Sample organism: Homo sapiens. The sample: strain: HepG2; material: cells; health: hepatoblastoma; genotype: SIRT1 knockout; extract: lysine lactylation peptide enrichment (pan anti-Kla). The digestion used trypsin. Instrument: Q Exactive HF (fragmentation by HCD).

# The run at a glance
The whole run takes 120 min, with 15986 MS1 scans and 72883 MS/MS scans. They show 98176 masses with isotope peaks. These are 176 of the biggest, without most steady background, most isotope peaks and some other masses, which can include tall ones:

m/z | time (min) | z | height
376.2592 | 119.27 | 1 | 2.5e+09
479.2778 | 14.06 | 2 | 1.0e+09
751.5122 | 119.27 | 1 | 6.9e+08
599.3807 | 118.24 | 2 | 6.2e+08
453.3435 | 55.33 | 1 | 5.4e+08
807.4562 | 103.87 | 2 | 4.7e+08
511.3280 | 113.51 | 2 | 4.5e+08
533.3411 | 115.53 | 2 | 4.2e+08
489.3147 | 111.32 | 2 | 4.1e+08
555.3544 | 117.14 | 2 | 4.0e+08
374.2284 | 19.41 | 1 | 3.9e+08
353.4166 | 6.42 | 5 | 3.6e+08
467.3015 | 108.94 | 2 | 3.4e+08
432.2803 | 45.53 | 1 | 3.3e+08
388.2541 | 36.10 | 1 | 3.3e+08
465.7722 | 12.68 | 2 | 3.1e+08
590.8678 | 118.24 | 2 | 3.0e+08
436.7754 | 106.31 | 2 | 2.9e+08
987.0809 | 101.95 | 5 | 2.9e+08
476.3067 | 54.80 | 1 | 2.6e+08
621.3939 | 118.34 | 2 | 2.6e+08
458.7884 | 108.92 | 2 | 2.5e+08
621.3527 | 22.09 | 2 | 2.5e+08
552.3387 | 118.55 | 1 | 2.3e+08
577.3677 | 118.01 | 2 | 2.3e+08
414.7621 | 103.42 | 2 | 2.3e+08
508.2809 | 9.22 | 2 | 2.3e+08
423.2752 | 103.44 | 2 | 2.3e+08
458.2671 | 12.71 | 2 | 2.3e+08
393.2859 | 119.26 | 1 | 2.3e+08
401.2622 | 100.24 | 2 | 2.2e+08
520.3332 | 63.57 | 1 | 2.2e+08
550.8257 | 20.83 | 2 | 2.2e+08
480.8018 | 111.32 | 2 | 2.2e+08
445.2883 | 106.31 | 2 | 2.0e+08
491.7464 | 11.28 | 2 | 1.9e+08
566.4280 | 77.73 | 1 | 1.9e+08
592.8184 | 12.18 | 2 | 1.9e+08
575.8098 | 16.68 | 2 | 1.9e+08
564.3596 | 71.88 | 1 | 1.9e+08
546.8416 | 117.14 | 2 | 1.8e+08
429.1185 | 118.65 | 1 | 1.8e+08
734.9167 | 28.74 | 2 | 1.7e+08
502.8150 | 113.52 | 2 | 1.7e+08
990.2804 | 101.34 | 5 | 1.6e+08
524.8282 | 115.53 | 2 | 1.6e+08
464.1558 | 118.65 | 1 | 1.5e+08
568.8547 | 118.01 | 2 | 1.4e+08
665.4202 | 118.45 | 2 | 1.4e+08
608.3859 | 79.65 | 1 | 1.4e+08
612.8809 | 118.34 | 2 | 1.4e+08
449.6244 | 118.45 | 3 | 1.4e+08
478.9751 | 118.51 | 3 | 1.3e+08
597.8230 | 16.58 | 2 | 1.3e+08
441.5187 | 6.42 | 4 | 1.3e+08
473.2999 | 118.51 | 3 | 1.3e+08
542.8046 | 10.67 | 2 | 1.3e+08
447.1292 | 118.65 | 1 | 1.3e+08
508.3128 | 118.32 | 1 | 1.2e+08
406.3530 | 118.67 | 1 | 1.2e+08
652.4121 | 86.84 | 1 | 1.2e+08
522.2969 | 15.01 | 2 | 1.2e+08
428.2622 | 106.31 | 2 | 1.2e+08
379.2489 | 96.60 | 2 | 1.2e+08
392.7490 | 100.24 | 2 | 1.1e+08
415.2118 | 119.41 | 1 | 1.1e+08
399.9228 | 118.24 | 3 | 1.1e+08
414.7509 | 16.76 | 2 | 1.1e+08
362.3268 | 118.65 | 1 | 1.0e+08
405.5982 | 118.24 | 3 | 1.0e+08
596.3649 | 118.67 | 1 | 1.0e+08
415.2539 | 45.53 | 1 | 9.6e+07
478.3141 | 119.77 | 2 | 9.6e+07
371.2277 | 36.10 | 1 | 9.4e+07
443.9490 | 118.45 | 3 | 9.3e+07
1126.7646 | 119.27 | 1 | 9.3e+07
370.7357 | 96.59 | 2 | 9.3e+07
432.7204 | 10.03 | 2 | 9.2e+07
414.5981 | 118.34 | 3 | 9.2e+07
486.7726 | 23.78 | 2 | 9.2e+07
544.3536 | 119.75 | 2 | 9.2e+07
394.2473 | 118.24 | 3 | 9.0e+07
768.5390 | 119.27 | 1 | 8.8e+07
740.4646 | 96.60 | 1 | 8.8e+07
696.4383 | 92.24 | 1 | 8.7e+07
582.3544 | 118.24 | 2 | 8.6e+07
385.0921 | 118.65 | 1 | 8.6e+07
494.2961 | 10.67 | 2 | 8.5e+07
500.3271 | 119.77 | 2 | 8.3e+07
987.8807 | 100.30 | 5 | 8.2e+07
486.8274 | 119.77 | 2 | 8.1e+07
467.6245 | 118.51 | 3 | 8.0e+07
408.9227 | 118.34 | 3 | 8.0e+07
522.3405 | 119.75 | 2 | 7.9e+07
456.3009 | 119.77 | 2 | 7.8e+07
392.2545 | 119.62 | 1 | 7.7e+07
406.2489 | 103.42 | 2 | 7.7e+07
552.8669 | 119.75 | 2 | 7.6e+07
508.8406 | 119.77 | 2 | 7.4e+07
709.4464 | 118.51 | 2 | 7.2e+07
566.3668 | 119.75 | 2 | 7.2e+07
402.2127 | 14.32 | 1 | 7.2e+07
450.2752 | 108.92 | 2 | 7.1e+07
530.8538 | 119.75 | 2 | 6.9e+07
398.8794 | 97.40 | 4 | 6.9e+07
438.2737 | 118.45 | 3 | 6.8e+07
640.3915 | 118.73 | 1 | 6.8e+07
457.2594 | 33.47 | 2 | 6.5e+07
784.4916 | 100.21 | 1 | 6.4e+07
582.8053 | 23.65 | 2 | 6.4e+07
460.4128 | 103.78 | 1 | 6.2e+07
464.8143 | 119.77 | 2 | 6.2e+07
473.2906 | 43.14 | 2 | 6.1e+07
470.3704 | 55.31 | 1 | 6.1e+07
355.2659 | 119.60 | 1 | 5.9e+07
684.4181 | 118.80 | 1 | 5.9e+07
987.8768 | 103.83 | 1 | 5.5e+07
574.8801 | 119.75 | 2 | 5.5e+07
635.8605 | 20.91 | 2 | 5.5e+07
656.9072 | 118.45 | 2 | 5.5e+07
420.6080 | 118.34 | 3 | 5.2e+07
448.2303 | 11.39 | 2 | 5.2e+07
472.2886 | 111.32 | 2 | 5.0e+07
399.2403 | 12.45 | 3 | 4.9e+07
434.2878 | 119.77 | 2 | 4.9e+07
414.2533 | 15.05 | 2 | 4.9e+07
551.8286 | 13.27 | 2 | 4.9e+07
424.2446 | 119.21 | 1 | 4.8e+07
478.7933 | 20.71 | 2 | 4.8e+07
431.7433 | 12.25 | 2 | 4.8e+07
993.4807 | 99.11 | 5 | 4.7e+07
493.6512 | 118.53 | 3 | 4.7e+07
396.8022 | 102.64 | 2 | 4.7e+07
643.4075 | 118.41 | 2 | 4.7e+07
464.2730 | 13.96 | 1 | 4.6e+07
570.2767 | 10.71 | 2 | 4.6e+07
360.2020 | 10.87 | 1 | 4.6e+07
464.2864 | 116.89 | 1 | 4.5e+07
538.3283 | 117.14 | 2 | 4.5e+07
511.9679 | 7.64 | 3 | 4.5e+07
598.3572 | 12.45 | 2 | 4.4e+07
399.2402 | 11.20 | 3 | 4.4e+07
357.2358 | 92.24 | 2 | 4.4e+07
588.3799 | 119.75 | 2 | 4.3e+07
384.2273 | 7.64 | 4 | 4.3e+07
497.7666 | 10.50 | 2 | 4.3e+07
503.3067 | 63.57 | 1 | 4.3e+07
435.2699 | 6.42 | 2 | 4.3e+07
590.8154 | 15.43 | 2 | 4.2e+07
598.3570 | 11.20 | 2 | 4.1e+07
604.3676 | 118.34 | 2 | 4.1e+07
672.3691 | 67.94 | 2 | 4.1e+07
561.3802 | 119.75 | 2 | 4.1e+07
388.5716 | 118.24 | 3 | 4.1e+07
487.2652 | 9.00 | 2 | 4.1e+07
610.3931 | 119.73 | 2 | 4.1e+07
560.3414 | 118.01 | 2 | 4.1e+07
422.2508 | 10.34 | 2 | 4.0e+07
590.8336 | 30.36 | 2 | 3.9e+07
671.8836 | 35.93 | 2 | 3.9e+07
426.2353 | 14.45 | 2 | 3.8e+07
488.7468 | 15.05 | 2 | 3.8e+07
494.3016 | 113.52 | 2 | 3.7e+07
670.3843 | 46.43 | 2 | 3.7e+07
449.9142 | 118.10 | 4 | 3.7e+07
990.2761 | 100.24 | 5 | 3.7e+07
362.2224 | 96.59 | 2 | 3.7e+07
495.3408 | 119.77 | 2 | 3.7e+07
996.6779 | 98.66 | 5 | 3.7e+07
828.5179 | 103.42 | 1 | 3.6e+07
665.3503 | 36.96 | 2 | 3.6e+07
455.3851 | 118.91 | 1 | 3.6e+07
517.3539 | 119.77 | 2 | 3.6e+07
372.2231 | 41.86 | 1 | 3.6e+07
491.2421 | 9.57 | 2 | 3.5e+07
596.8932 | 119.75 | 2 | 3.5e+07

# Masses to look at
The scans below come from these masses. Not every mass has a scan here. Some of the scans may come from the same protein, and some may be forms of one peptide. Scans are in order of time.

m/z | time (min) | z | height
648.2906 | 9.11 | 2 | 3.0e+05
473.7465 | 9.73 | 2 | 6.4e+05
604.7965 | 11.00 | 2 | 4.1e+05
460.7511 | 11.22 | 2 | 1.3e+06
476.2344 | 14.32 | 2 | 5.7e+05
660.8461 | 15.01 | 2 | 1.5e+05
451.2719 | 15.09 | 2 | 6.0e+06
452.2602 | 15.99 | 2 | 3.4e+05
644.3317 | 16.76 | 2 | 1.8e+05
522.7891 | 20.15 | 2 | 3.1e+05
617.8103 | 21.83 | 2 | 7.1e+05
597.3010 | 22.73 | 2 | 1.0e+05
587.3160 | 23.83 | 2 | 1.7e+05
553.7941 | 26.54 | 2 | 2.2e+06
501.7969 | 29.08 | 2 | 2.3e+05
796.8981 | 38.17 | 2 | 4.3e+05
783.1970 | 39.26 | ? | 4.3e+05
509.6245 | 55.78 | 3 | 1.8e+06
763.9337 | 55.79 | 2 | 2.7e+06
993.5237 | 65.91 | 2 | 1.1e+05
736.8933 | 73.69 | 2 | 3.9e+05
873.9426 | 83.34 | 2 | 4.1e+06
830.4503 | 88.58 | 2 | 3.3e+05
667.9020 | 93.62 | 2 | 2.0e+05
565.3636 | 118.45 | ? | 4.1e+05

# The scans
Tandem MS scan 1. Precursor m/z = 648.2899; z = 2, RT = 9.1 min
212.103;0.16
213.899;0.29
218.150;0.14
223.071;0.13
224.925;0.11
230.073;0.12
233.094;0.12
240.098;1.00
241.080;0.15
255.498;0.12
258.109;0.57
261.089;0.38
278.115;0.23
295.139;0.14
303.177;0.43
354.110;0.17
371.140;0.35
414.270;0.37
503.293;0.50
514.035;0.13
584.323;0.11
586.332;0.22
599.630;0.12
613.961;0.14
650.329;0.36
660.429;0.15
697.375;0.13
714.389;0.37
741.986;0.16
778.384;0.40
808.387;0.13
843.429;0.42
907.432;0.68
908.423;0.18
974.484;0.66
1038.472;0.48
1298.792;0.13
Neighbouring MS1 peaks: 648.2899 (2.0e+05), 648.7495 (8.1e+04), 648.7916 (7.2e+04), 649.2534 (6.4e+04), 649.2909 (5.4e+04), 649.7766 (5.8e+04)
Peak labels:
y2 +QR: 303.177
y3 +K[Lactyl]: 503.293
y4 +M[Oxidation]: 650.329
y5 +Q: 778.384
y6 +E: 907.432
y7 +M: 1038.472
b2 +EQ: 258.109
y4-CH4SO: 586.332
y5-CH4SO: 714.389
y6-CH4SO: 843.429
b2-H2O: 240.098
b2-NH3: 241.080
b3-H2O: 371.140
int. ME-CO: 233.094
int. ME: 261.089
Suggested sequence: EQMEQM[Oxidation]K[Lactyl]QR - 0.75; or something unlisted - 0.25
From: Protein FAM50A (FAM50A, Q14320), if the peptide is right

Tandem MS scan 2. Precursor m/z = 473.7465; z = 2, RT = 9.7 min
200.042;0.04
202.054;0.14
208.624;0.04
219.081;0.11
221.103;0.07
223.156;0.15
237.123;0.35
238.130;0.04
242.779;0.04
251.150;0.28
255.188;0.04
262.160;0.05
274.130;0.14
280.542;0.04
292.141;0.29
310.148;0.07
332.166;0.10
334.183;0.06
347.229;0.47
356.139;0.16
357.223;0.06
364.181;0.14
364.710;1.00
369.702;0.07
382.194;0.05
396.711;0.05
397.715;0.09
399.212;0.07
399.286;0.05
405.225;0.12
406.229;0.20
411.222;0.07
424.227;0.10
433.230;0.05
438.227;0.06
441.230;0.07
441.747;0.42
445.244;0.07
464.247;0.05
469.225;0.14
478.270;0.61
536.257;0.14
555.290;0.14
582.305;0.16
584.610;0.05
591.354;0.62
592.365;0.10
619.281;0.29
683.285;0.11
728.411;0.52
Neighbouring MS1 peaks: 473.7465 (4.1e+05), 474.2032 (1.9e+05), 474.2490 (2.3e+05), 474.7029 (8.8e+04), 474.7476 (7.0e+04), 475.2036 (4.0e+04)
Peak labels:
y2 +K[Lactyl]K: 347.229
y3 +M: 478.270
y4 +L: 591.354
y5 +H: 728.411
y5^2: 364.710
y6^2 +M[Oxidation]: 438.227
b2 +AM[Oxidation]: 219.081
b3 +H: 356.139
b4 +L: 469.225
y6-CH4SO^2: 406.229
b3-CH4SO: 292.141
b4-CH4SO: 405.225
a4: 441.230
parent-CH4SO^2: 441.747
int. HL-CO: 223.156
int. HL: 251.150
int. MK[Lactyl]: 332.166
int. HLM: 382.194
int. HLMK[Lactyl]: 582.305
Suggested sequence: AM[Oxidation]HLMK[Lactyl]K - 0.50; or AM[Oxidation]HLMKK[Lactyl] - 0.25; or something unlisted - 0.25
From: Protein FAM50A (FAM50A, Q14320), if the peptide is right

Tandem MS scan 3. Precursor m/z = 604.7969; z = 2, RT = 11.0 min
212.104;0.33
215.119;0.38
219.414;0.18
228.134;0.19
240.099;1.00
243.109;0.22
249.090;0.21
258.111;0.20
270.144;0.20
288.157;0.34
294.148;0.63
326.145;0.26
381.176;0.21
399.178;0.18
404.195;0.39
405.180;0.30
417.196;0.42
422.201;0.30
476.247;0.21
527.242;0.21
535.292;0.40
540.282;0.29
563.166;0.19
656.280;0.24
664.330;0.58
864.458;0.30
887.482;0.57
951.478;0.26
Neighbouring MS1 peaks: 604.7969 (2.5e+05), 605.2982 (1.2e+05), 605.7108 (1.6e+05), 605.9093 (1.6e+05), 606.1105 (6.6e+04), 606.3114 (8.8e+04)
Peak labels:
y2 +M[Oxidation]K: 294.148
y3 +Q: 422.201
y4 +L: 535.292
y5 +E: 664.330
y6 +K[Lactyl]: 864.458
y7 +S: 951.478
y7^2: 476.247
y8^2 +Q: 540.282
b2 +EQ: 258.111
y3-H2O: 404.195
y3-NH3: 405.180
y7-CH4SO: 887.482
b2-H2O: 240.099
b4-H2O: 527.242
b5-H2O: 656.280
int. SK[Lactyl]-H2O: 270.144
int. SK[Lactyl]: 288.157
int. SK[Lactyl]E: 417.196
Suggested sequence: EQSK[Lactyl]ELQM[Oxidation]K - 0.75; or something unlisted - 0.25
From: Protein FAM50A (FAM50A, Q14320), if the peptide is right

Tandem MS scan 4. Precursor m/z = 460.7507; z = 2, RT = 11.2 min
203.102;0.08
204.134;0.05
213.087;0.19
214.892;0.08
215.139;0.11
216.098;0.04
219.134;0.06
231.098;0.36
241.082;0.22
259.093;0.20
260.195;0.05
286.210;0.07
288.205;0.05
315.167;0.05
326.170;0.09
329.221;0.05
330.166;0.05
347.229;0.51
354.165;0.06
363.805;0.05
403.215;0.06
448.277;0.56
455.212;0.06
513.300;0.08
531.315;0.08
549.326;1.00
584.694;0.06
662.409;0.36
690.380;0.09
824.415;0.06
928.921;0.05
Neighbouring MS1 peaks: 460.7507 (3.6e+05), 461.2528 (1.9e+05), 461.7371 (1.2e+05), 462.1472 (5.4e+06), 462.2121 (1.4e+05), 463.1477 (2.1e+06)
Peak labels:
y2 +K[Lactyl]K: 347.229
y3 +T: 448.277
y4 +T: 549.326
y5 +I: 662.409
b2 +EE: 259.093
y2-H2O: 329.221
y4-H2O: 531.315
b2-H2O: 241.082
b3-H2O: 354.165
b4-H2O: 455.212
a2: 231.098
int. TT: 203.102
int. IT: 215.139
Suggested sequence: EEITTK[Lactyl]K - 0.60; or EEITTKK[Lactyl] - 0.25
From: Protein FAM50A (FAM50A, Q14320) (or a close relative)

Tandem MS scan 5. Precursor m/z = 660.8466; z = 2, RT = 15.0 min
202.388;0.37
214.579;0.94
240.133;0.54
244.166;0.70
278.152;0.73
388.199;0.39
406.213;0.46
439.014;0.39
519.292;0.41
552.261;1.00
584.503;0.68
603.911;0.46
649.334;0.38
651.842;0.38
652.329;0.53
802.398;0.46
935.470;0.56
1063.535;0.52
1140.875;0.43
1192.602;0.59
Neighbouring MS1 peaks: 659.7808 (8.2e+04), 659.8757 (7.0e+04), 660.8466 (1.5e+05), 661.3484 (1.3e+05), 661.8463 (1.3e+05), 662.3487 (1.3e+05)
Peak labels:
y2 +MK: 278.152
y3 +Q: 406.213
y4 +L: 519.292
y7 +SK[Lactyl]E: 935.470
y8 +Q: 1063.535
y9 +E: 1192.602
b6: 802.398
y3-H2O: 388.199
b2-H2O: 240.133
parent-H2O^2: 651.842
parent-NH3^2: 652.329
Suggested sequence: KEQSK[Lactyl]ELQMK - 0.75; or something unlisted - 0.25
From: Protein FAM50A (FAM50A, Q14320), if the peptide is right

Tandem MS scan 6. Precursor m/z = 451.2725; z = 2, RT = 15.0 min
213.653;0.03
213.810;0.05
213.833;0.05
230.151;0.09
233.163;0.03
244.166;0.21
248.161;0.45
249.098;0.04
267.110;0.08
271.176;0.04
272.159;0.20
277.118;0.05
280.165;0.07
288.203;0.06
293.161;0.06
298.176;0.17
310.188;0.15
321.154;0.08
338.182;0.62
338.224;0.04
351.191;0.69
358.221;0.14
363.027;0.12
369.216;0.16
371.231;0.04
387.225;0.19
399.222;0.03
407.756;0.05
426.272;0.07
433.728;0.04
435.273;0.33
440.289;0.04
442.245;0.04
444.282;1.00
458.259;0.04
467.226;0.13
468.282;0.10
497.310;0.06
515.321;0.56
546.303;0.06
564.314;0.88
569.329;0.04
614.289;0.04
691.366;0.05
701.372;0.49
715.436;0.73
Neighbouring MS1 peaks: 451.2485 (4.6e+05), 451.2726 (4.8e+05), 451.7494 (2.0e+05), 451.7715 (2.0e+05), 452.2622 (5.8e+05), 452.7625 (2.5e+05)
Peak labels:
y2 +TK: 248.161
y4 +PV: 444.282
y5 +A: 515.321
y6 +K[Lactyl]: 715.436
y6^2: 358.221
y7^2 +V: 407.756
b3 +SVK[Lactyl]: 387.225
b4 +A: 458.259
y2-H2O: 230.151
y4-H2O: 426.272
y5-H2O: 497.310
b3-H2O: 369.216
int. K[Lactyl]A-CO: 244.166
int. K[Lactyl]A: 272.159
int. PVT-H2O: 280.165
int. PVT: 298.176
int. VK[Lactyl]A: 371.231
int. VK[Lactyl]AP: 468.282
Suggested sequence: SVK[Lactyl]APVTK - 0.90
From: PDZ and LIM domain protein 1 (PDLIM1, O00151)

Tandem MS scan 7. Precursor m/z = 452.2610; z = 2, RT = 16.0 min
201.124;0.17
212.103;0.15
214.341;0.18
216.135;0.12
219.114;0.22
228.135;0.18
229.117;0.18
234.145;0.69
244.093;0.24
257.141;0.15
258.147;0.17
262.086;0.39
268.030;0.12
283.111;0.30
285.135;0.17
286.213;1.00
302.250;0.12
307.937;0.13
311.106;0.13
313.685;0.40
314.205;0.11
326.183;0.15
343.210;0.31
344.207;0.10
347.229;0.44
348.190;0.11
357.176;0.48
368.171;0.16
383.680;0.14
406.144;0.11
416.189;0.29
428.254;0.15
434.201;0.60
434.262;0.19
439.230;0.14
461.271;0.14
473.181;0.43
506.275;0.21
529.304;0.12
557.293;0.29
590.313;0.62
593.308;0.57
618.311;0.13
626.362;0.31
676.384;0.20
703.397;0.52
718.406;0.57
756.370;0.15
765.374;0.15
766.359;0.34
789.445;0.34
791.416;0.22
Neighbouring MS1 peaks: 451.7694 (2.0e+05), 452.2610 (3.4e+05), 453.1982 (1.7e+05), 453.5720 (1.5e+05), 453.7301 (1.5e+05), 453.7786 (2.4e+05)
Peak labels:
y2 +SK: 234.145
y3 +I: 347.229
y5 +NE: 590.313
y6 +L: 703.397
b2 +K[Lactyl]L: 314.205
b3 +N: 428.254
b4 +E: 557.293
y2-H2O: 216.135
a2: 286.213
int. LNE: 357.176
Suggested sequence: K[Lactyl]LNEISK - 0.65; or K[Lactyl]LNELSK - 0.05; or something unlisted - 0.30
From: Galectin-3 (LGALS3, P17931) (or a close relative), if the peptide is right

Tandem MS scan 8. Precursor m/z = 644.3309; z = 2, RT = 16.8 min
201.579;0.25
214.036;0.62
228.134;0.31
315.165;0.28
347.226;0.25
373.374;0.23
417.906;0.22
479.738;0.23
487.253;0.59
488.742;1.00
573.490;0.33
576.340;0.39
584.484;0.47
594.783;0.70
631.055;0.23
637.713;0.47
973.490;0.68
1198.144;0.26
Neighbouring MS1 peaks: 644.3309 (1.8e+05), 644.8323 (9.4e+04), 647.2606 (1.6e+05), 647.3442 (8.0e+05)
Peak labels:
y2 +K[Lactyl]K: 347.226
y5 +TGA: 576.340
y9: 973.490
y9^2: 487.253
b3 +GGL: 228.134
b4 +S: 315.165
Suggested sequence: GGLSPANDTGAK[Lactyl]K - 0.35; or something unlisted - 0.65
From: Glycylpeptide N-tetradecanoyltransferase 1 (NMT1, P30419), if the peptide is right

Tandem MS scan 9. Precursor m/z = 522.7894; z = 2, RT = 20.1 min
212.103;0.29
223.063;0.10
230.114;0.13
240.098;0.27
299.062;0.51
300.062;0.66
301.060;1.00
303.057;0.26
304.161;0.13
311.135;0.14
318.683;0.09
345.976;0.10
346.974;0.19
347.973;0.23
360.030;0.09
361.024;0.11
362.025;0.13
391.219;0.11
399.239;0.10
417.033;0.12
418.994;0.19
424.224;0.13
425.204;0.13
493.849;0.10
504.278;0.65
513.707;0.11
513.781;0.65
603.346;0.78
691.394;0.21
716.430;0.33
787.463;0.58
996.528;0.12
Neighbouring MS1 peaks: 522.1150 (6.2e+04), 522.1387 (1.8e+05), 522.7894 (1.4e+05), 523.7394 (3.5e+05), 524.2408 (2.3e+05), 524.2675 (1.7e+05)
Peak labels:
y2 +ER: 304.161
y3 +K[Lactyl]: 504.278
y4 +V: 603.346
y5 +L: 716.430
y6 +A: 787.463
b2-H2O: 240.098
b3-H2O: 311.135
b4-NH3: 425.204
a2: 230.114
parent-H2O^2: 513.781
Suggested sequence: QEALVK[Lactyl]ER - 0.90
From: Protein FAM50A (FAM50A, Q14320)

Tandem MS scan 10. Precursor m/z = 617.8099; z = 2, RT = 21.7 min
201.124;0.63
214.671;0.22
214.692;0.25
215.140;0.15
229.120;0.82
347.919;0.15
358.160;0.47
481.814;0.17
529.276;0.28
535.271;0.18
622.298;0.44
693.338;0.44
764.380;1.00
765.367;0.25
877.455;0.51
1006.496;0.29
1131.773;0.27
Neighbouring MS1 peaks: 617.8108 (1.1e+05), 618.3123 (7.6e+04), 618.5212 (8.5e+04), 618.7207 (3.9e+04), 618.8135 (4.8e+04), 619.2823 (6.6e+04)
Peak labels:
y3 +K[Lactyl]C[Carbamidomethyl]R: 535.271
y4 +S: 622.298
y5 +A: 693.338
y6 +A: 764.380
y7 +I: 877.455
y8 +E: 1006.496
b2 +VE: 229.120
b3 +E: 358.160
a2: 201.124
Suggested sequence: VEEIAASK[Lactyl]C[Carbamidomethyl]R - 0.75; or something unlisted - 0.25
From: Large ribosomal subunit protein eL20 (RPL18A, Q02543), if the peptide is right

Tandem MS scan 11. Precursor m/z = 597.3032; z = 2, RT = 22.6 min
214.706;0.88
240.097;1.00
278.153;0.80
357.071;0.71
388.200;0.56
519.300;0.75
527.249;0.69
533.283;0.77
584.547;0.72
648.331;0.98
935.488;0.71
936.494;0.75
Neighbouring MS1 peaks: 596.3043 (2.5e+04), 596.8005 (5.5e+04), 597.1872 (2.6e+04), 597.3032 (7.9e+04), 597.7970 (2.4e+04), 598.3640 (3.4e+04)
Peak labels:
y2 +MK: 278.153
y4 +LQ: 519.300
y5 +E: 648.331
y7 +SK[Lactyl]: 935.488
y3-H2O: 388.200
b2-H2O: 240.097
b4-H2O: 527.249
y7 iso1: 936.494
Suggested sequence: EQSK[Lactyl]ELQMK as its M+1 isotope - 0.90
From: Protein FAM50A (FAM50A, Q14320)

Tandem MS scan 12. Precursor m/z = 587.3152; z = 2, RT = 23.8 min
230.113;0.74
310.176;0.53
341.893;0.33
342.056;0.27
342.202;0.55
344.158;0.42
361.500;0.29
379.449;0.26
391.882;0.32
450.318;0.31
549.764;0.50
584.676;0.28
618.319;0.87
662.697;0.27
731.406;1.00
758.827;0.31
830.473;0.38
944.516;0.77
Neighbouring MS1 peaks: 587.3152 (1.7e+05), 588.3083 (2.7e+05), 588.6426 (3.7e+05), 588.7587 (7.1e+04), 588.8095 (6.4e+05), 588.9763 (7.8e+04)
Peak labels:
y5: 618.319
y6 +L: 731.406
y7 +V: 830.473
y8 +N: 944.516
b2 +TQ: 230.113
b3 +N: 344.158
Suggested sequence: TQNVLGEK[Lactyl]GR - 0.40; or something unlisted - 0.60
From: Small ribosomal subunit protein uS3 (RPS3, P23396), if the peptide is right

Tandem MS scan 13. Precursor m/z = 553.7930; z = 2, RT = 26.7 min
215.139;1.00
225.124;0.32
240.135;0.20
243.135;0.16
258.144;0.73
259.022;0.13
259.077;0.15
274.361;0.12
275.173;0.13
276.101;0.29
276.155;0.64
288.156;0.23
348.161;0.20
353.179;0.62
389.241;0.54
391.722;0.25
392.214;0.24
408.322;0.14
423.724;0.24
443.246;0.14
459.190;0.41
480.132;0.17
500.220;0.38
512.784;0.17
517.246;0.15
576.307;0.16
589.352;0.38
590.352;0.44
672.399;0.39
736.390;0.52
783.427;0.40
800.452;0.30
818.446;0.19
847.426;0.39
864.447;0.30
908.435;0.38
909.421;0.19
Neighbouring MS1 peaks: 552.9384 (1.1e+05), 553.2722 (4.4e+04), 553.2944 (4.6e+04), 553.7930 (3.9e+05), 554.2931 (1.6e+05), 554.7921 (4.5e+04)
Peak labels:
y2 +EK: 276.155
y3 +L: 389.241
y4 +K[Lactyl]: 589.352
y5 +M[Oxidation]: 736.390
y6 +Q: 864.447
b2 +EL: 243.135
y2-H2O: 258.144
y6-CH4SO: 800.452
y6-NH3: 847.426
y6-H2O^2: 423.724
b2-H2O: 225.124
b3-H2O: 353.179
b4-H2O: 500.220
a2: 215.139
int. QM[Oxidation]: 276.101
int. K[Lactyl]LE: 443.246
Suggested sequence: ELQM[Oxidation]K[Lactyl]LEK - 0.90
From: Protein FAM50A (FAM50A, Q14320)

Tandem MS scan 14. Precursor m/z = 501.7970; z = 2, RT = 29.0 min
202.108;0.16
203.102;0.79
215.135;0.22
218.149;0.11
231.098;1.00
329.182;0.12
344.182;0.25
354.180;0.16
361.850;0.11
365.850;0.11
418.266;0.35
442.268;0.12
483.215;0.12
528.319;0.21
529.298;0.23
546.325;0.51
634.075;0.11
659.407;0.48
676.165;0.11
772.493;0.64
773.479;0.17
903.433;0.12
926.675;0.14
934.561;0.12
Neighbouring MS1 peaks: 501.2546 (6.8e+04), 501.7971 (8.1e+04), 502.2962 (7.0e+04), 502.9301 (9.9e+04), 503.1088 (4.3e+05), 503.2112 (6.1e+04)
Peak labels:
y2 +AK: 218.149
y3 +K[Lactyl]: 418.266
y4 +Q: 546.325
y5 +I: 659.407
y6 +L: 772.493
b2 +TE: 231.098
b3 +L: 344.182
y4-NH3: 529.298
y7-H2O^2: 442.268
a2: 203.102
int. QK[Lactyl]: 329.182
Suggested sequence: TELIQK[Lactyl]AK - 0.75; or something unlisted - 0.25
From: 14-3-3 protein theta (YWHAQ, P27348), if the peptide is right

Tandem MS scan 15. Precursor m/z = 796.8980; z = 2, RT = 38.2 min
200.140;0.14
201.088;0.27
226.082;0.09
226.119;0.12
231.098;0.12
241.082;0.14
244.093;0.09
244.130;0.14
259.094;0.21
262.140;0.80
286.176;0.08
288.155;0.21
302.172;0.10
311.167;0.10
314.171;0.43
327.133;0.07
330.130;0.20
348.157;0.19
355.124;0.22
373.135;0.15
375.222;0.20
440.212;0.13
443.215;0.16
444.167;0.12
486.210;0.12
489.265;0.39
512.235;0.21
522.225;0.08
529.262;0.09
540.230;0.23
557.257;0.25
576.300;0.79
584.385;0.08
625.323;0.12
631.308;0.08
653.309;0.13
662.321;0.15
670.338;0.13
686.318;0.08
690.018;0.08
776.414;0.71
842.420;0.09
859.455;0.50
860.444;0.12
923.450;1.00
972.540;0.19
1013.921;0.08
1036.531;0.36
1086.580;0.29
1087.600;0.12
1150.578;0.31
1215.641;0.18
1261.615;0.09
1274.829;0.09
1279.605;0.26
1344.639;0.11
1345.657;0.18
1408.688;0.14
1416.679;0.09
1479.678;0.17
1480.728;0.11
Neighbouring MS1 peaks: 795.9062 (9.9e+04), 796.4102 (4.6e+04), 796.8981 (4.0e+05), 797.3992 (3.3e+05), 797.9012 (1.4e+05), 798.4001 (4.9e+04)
Peak labels:
y2 +DK: 262.140
y3 +I: 375.222
y4 +N: 489.265
y5 +S: 576.300
y6 +K[Lactyl]: 776.414
y7 +M[Oxidation]: 923.450
y8 +I: 1036.531
y9 +N: 1150.578
y10 +E: 1279.605
y12 +AE: 1479.678
b3 +IAE: 314.171
b4 +E: 443.215
b5 +N: 557.257
b6 +I: 670.338
y2-H2O: 244.130
y7-CH4SO: 859.455
y8-CH4SO: 972.540
y9-CH4SO: 1086.580
y10-H2O: 1261.615
y10-H2O^2: 631.308
b5-NH3: 540.230
b6-NH3: 653.309
a3: 286.176
a5: 529.262
int. AE: 201.088
int. EN-H2O: 226.082
int. EE-CO: 231.098
int. EE-H2O: 241.082
int. EN: 244.093
int. EE: 259.094
int. K[Lactyl]S: 288.155
int. AEE: 330.130
int. M[Oxidation]K[Lactyl]: 348.157
int. EEN-H2O: 355.124
int. EEN: 373.135
Suggested sequence: IAEENIM[Oxidation]K[Lactyl]SNIDK - 0.75; or something unlisted - 0.25
From: Protein FAM50A (FAM50A, Q14320), if the peptide is right

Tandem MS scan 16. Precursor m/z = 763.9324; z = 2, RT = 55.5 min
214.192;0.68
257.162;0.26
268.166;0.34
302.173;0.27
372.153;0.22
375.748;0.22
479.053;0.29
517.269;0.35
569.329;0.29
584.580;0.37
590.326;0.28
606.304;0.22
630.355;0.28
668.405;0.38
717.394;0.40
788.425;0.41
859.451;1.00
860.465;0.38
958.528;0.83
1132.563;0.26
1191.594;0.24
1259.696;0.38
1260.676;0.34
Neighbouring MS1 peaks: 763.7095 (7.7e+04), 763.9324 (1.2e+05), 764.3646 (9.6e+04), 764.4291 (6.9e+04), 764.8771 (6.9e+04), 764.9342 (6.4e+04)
Peak labels:
y5: 517.269
y6 +I: 630.355
y7 +S: 717.394
y8 +A: 788.425
y9 +A: 859.451
y10 +V: 958.528
y12 +TK[Lactyl]: 1259.696
b3 +APV: 268.166
b5 +TK[Lactyl]: 569.329
b6 +V: 668.405
y2-H2O: 257.162
int. TK[Lactyl]: 302.173
Suggested sequence: APVTK[Lactyl]VAASIGNAQK - 0.90
From: PDZ and LIM domain protein 1 (PDLIM1, O00151)

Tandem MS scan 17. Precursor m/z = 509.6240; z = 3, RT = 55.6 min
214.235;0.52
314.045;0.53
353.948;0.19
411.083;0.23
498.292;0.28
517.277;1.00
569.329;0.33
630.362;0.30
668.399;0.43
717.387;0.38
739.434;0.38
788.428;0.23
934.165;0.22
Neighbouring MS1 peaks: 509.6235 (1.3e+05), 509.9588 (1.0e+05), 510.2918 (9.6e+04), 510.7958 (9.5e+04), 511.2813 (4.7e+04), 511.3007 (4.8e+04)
Peak labels:
y5: 517.277
y6 +I: 630.362
y7 +S: 717.387
y8 +A: 788.428
b5: 569.329
b6 +V: 668.399
b7 +A: 739.434
int. PVTK[Lactyl]: 498.292
Suggested sequence: APVTK[Lactyl]VAASIGNAQK - 0.35; or something unlisted - 0.65
From: PDZ and LIM domain protein 1 (PDLIM1, O00151), if the peptide is right

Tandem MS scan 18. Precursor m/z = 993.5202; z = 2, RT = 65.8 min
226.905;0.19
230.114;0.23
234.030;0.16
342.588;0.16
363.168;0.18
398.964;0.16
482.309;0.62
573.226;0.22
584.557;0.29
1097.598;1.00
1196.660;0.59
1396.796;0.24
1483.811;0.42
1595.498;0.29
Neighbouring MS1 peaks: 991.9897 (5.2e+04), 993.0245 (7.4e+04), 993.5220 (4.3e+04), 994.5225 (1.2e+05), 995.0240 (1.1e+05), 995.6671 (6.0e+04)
Peak labels:
y4: 482.309
y10: 1097.598
y11 +V: 1196.660
y12 +K[Lactyl]: 1396.796
y13 +S: 1483.811
int. TQ: 230.114
Suggested sequence: GNTQTSK[Lactyl]VSSLQAEPLPR as its M+1 isotope - 0.40; or something unlisted - 0.60
From: Rab3 GTPase-activating protein non-catalytic subunit (RAB3GAP2, Q9H2M9), if the peptide is right

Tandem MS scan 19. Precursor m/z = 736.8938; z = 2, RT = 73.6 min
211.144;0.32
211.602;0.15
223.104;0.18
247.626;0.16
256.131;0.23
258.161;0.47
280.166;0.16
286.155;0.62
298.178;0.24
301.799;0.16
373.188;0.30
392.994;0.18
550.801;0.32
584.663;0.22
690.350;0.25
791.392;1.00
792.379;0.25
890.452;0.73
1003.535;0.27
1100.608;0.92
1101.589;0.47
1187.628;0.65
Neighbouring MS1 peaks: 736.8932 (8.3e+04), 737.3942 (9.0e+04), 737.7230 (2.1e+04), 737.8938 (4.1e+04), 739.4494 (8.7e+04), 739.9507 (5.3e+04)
Peak labels:
y5: 690.350
y6 +T: 791.392
y7 +V: 890.452
y8 +L: 1003.535
y9 +P: 1100.608
y9^2: 550.801
y10 +S: 1187.628
b2 +VW: 286.155
b3 +S: 373.188
a2: 258.161
int. PL: 211.144
int. SPL-H2O: 280.166
int. SPL: 298.178
Suggested sequence: VWSPLVTEEGK[Lactyl]R - 0.85; or something unlisted - 0.15
From: PDZ and LIM domain protein 1 (PDLIM1, O00151)

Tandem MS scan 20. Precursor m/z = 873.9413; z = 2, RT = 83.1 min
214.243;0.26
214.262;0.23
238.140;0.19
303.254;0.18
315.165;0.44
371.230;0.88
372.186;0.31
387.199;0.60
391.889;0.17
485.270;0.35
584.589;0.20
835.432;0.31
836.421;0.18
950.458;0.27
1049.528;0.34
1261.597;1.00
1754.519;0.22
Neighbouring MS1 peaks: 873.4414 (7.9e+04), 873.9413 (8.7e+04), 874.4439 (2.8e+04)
Peak labels:
y3 +PDR: 387.199
y7: 835.432
y8 +D: 950.458
y9 +V: 1049.528
y11 +PD: 1261.597
b3 +LGK[Lactyl]: 371.230
b4 +N: 485.270
int. K[Lactyl]N: 315.165
int. GK[Lactyl]N: 372.186
Suggested sequence: LGK[Lactyl]NPDVDTSFLPDR as its M+1 isotope - 0.40; or something unlisted - 0.60
From: Protein FAM50A (FAM50A, Q14320) (or a close relative), if the peptide is right

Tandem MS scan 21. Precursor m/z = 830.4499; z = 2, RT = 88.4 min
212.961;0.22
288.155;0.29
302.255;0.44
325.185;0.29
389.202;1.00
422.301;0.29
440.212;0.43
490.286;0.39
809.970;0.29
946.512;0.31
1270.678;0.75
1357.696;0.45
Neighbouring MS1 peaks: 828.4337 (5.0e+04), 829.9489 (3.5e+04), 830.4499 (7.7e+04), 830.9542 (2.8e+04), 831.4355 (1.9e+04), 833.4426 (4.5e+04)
Peak labels:
y4: 490.286
y8: 946.512
y12: 1357.696
b3 +TK[Lactyl]S: 389.202
b11: 1270.678
int. K[Lactyl]S: 288.155
int. PNL: 325.185
int. PNLD: 440.212
Suggested sequence: TK[Lactyl]SPNLDLVETEIK as its M+1 isotope - 0.40; or something unlisted - 0.60
From: Rab3 GTPase-activating protein non-catalytic subunit (RAB3GAP2, Q9H2M9), if the peptide is right

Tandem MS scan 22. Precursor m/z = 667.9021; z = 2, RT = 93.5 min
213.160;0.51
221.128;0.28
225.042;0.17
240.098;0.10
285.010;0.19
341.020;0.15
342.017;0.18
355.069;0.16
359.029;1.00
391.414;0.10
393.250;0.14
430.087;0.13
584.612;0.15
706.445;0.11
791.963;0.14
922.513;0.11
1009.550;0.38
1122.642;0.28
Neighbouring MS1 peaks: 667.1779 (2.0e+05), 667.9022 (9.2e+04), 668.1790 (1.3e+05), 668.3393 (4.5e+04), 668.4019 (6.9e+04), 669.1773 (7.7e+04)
Peak labels:
y3 +FVK: 393.250
y5 +K[Lactyl]L: 706.445
y7 +SE: 922.513
y8 +S: 1009.550
y9 +L: 1122.642
b2 +LV: 213.160
Suggested sequence: LVLSSEK[Lactyl]LFVK - 0.90
From: Histidine protein methyltransferase 1 homolog (METTL18, O95568)

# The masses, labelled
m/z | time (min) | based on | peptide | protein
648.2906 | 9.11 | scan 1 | EQMEQM[Oxidation]K[Lactyl]QR (uncertain) | FAM50A, if the peptide is right
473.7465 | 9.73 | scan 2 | AM[Oxidation]HLMK[Lactyl]K (only a guess) | FAM50A, if the peptide is right
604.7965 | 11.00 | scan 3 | EQSK[Lactyl]ELQM[Oxidation]K (uncertain) | FAM50A, if the peptide is right
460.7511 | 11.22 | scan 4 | EEITTK[Lactyl]K (site uncertain) | FAM50A (or a close relative)
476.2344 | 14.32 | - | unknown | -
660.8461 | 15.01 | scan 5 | KEQSK[Lactyl]ELQMK (uncertain) | FAM50A, if the peptide is right
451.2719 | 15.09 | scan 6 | SVK[Lactyl]APVTK | PDLIM1
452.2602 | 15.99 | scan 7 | K[Lactyl]LNEISK (uncertain) | LGALS3 (or a close relative), if the peptide is right
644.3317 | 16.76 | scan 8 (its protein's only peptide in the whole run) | GGLSPANDTGAK[Lactyl]K (only a guess) | NMT1, if the peptide is right (rests on one peptide)
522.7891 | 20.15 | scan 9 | QEALVK[Lactyl]ER | FAM50A
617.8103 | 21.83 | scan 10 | VEEIAASK[Lactyl]C[Carbamidomethyl]R (uncertain) | RPL18A, if the peptide is right
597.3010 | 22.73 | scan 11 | EQSK[Lactyl]ELQMK as its M+1 isotope | FAM50A
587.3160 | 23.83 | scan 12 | TQNVLGEK[Lactyl]GR (only a guess) | RPS3, if the peptide is right
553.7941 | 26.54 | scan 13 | ELQM[Oxidation]K[Lactyl]LEK | FAM50A
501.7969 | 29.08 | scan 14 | TELIQK[Lactyl]AK (uncertain) | YWHAQ, if the peptide is right
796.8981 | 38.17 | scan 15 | IAEENIM[Oxidation]K[Lactyl]SNIDK (uncertain) | FAM50A, if the peptide is right
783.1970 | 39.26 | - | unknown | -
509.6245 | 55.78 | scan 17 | APVTK[Lactyl]VAASIGNAQK (only a guess) | PDLIM1, if the peptide is right
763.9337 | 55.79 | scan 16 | APVTK[Lactyl]VAASIGNAQK | PDLIM1
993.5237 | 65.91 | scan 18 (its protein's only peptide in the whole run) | GNTQTSK[Lactyl]VSSLQAEPLPR as its M+1 isotope (only a guess) | RAB3GAP2, if the peptide is right (rests on one peptide)
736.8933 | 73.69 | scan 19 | VWSPLVTEEGK[Lactyl]R | PDLIM1
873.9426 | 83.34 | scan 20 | LGK[Lactyl]NPDVDTSFLPDR as its M+1 isotope (only a guess) | FAM50A (or a close relative), if the peptide is right
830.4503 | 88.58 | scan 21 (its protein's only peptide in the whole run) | TK[Lactyl]SPNLDLVETEIK as its M+1 isotope (only a guess) | RAB3GAP2, if the peptide is right (rests on one peptide)
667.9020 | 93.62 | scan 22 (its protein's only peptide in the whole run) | LVLSSEK[Lactyl]LFVK | METTL18 (rests on one peptide)
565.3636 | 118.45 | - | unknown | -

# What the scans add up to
- Scans 4, 9, 11 and 13: 4 peptides of Protein FAM50A (FAM50A, Q14320). These scans cover residues 77-84, 92-103 and 147-153 of its 339 residues. 1 of the peptides could also come from a close relative. Scans 1, 2, 3, 5, 15 and 20 may belong here too.
- Scans 6, 16 and 19: 3 peptides of PDZ and LIM domain protein 1 (PDLIM1, O00151). These scans cover residues 88-99 and 239-256 of its 329 residues. Scan 17 may belong here too.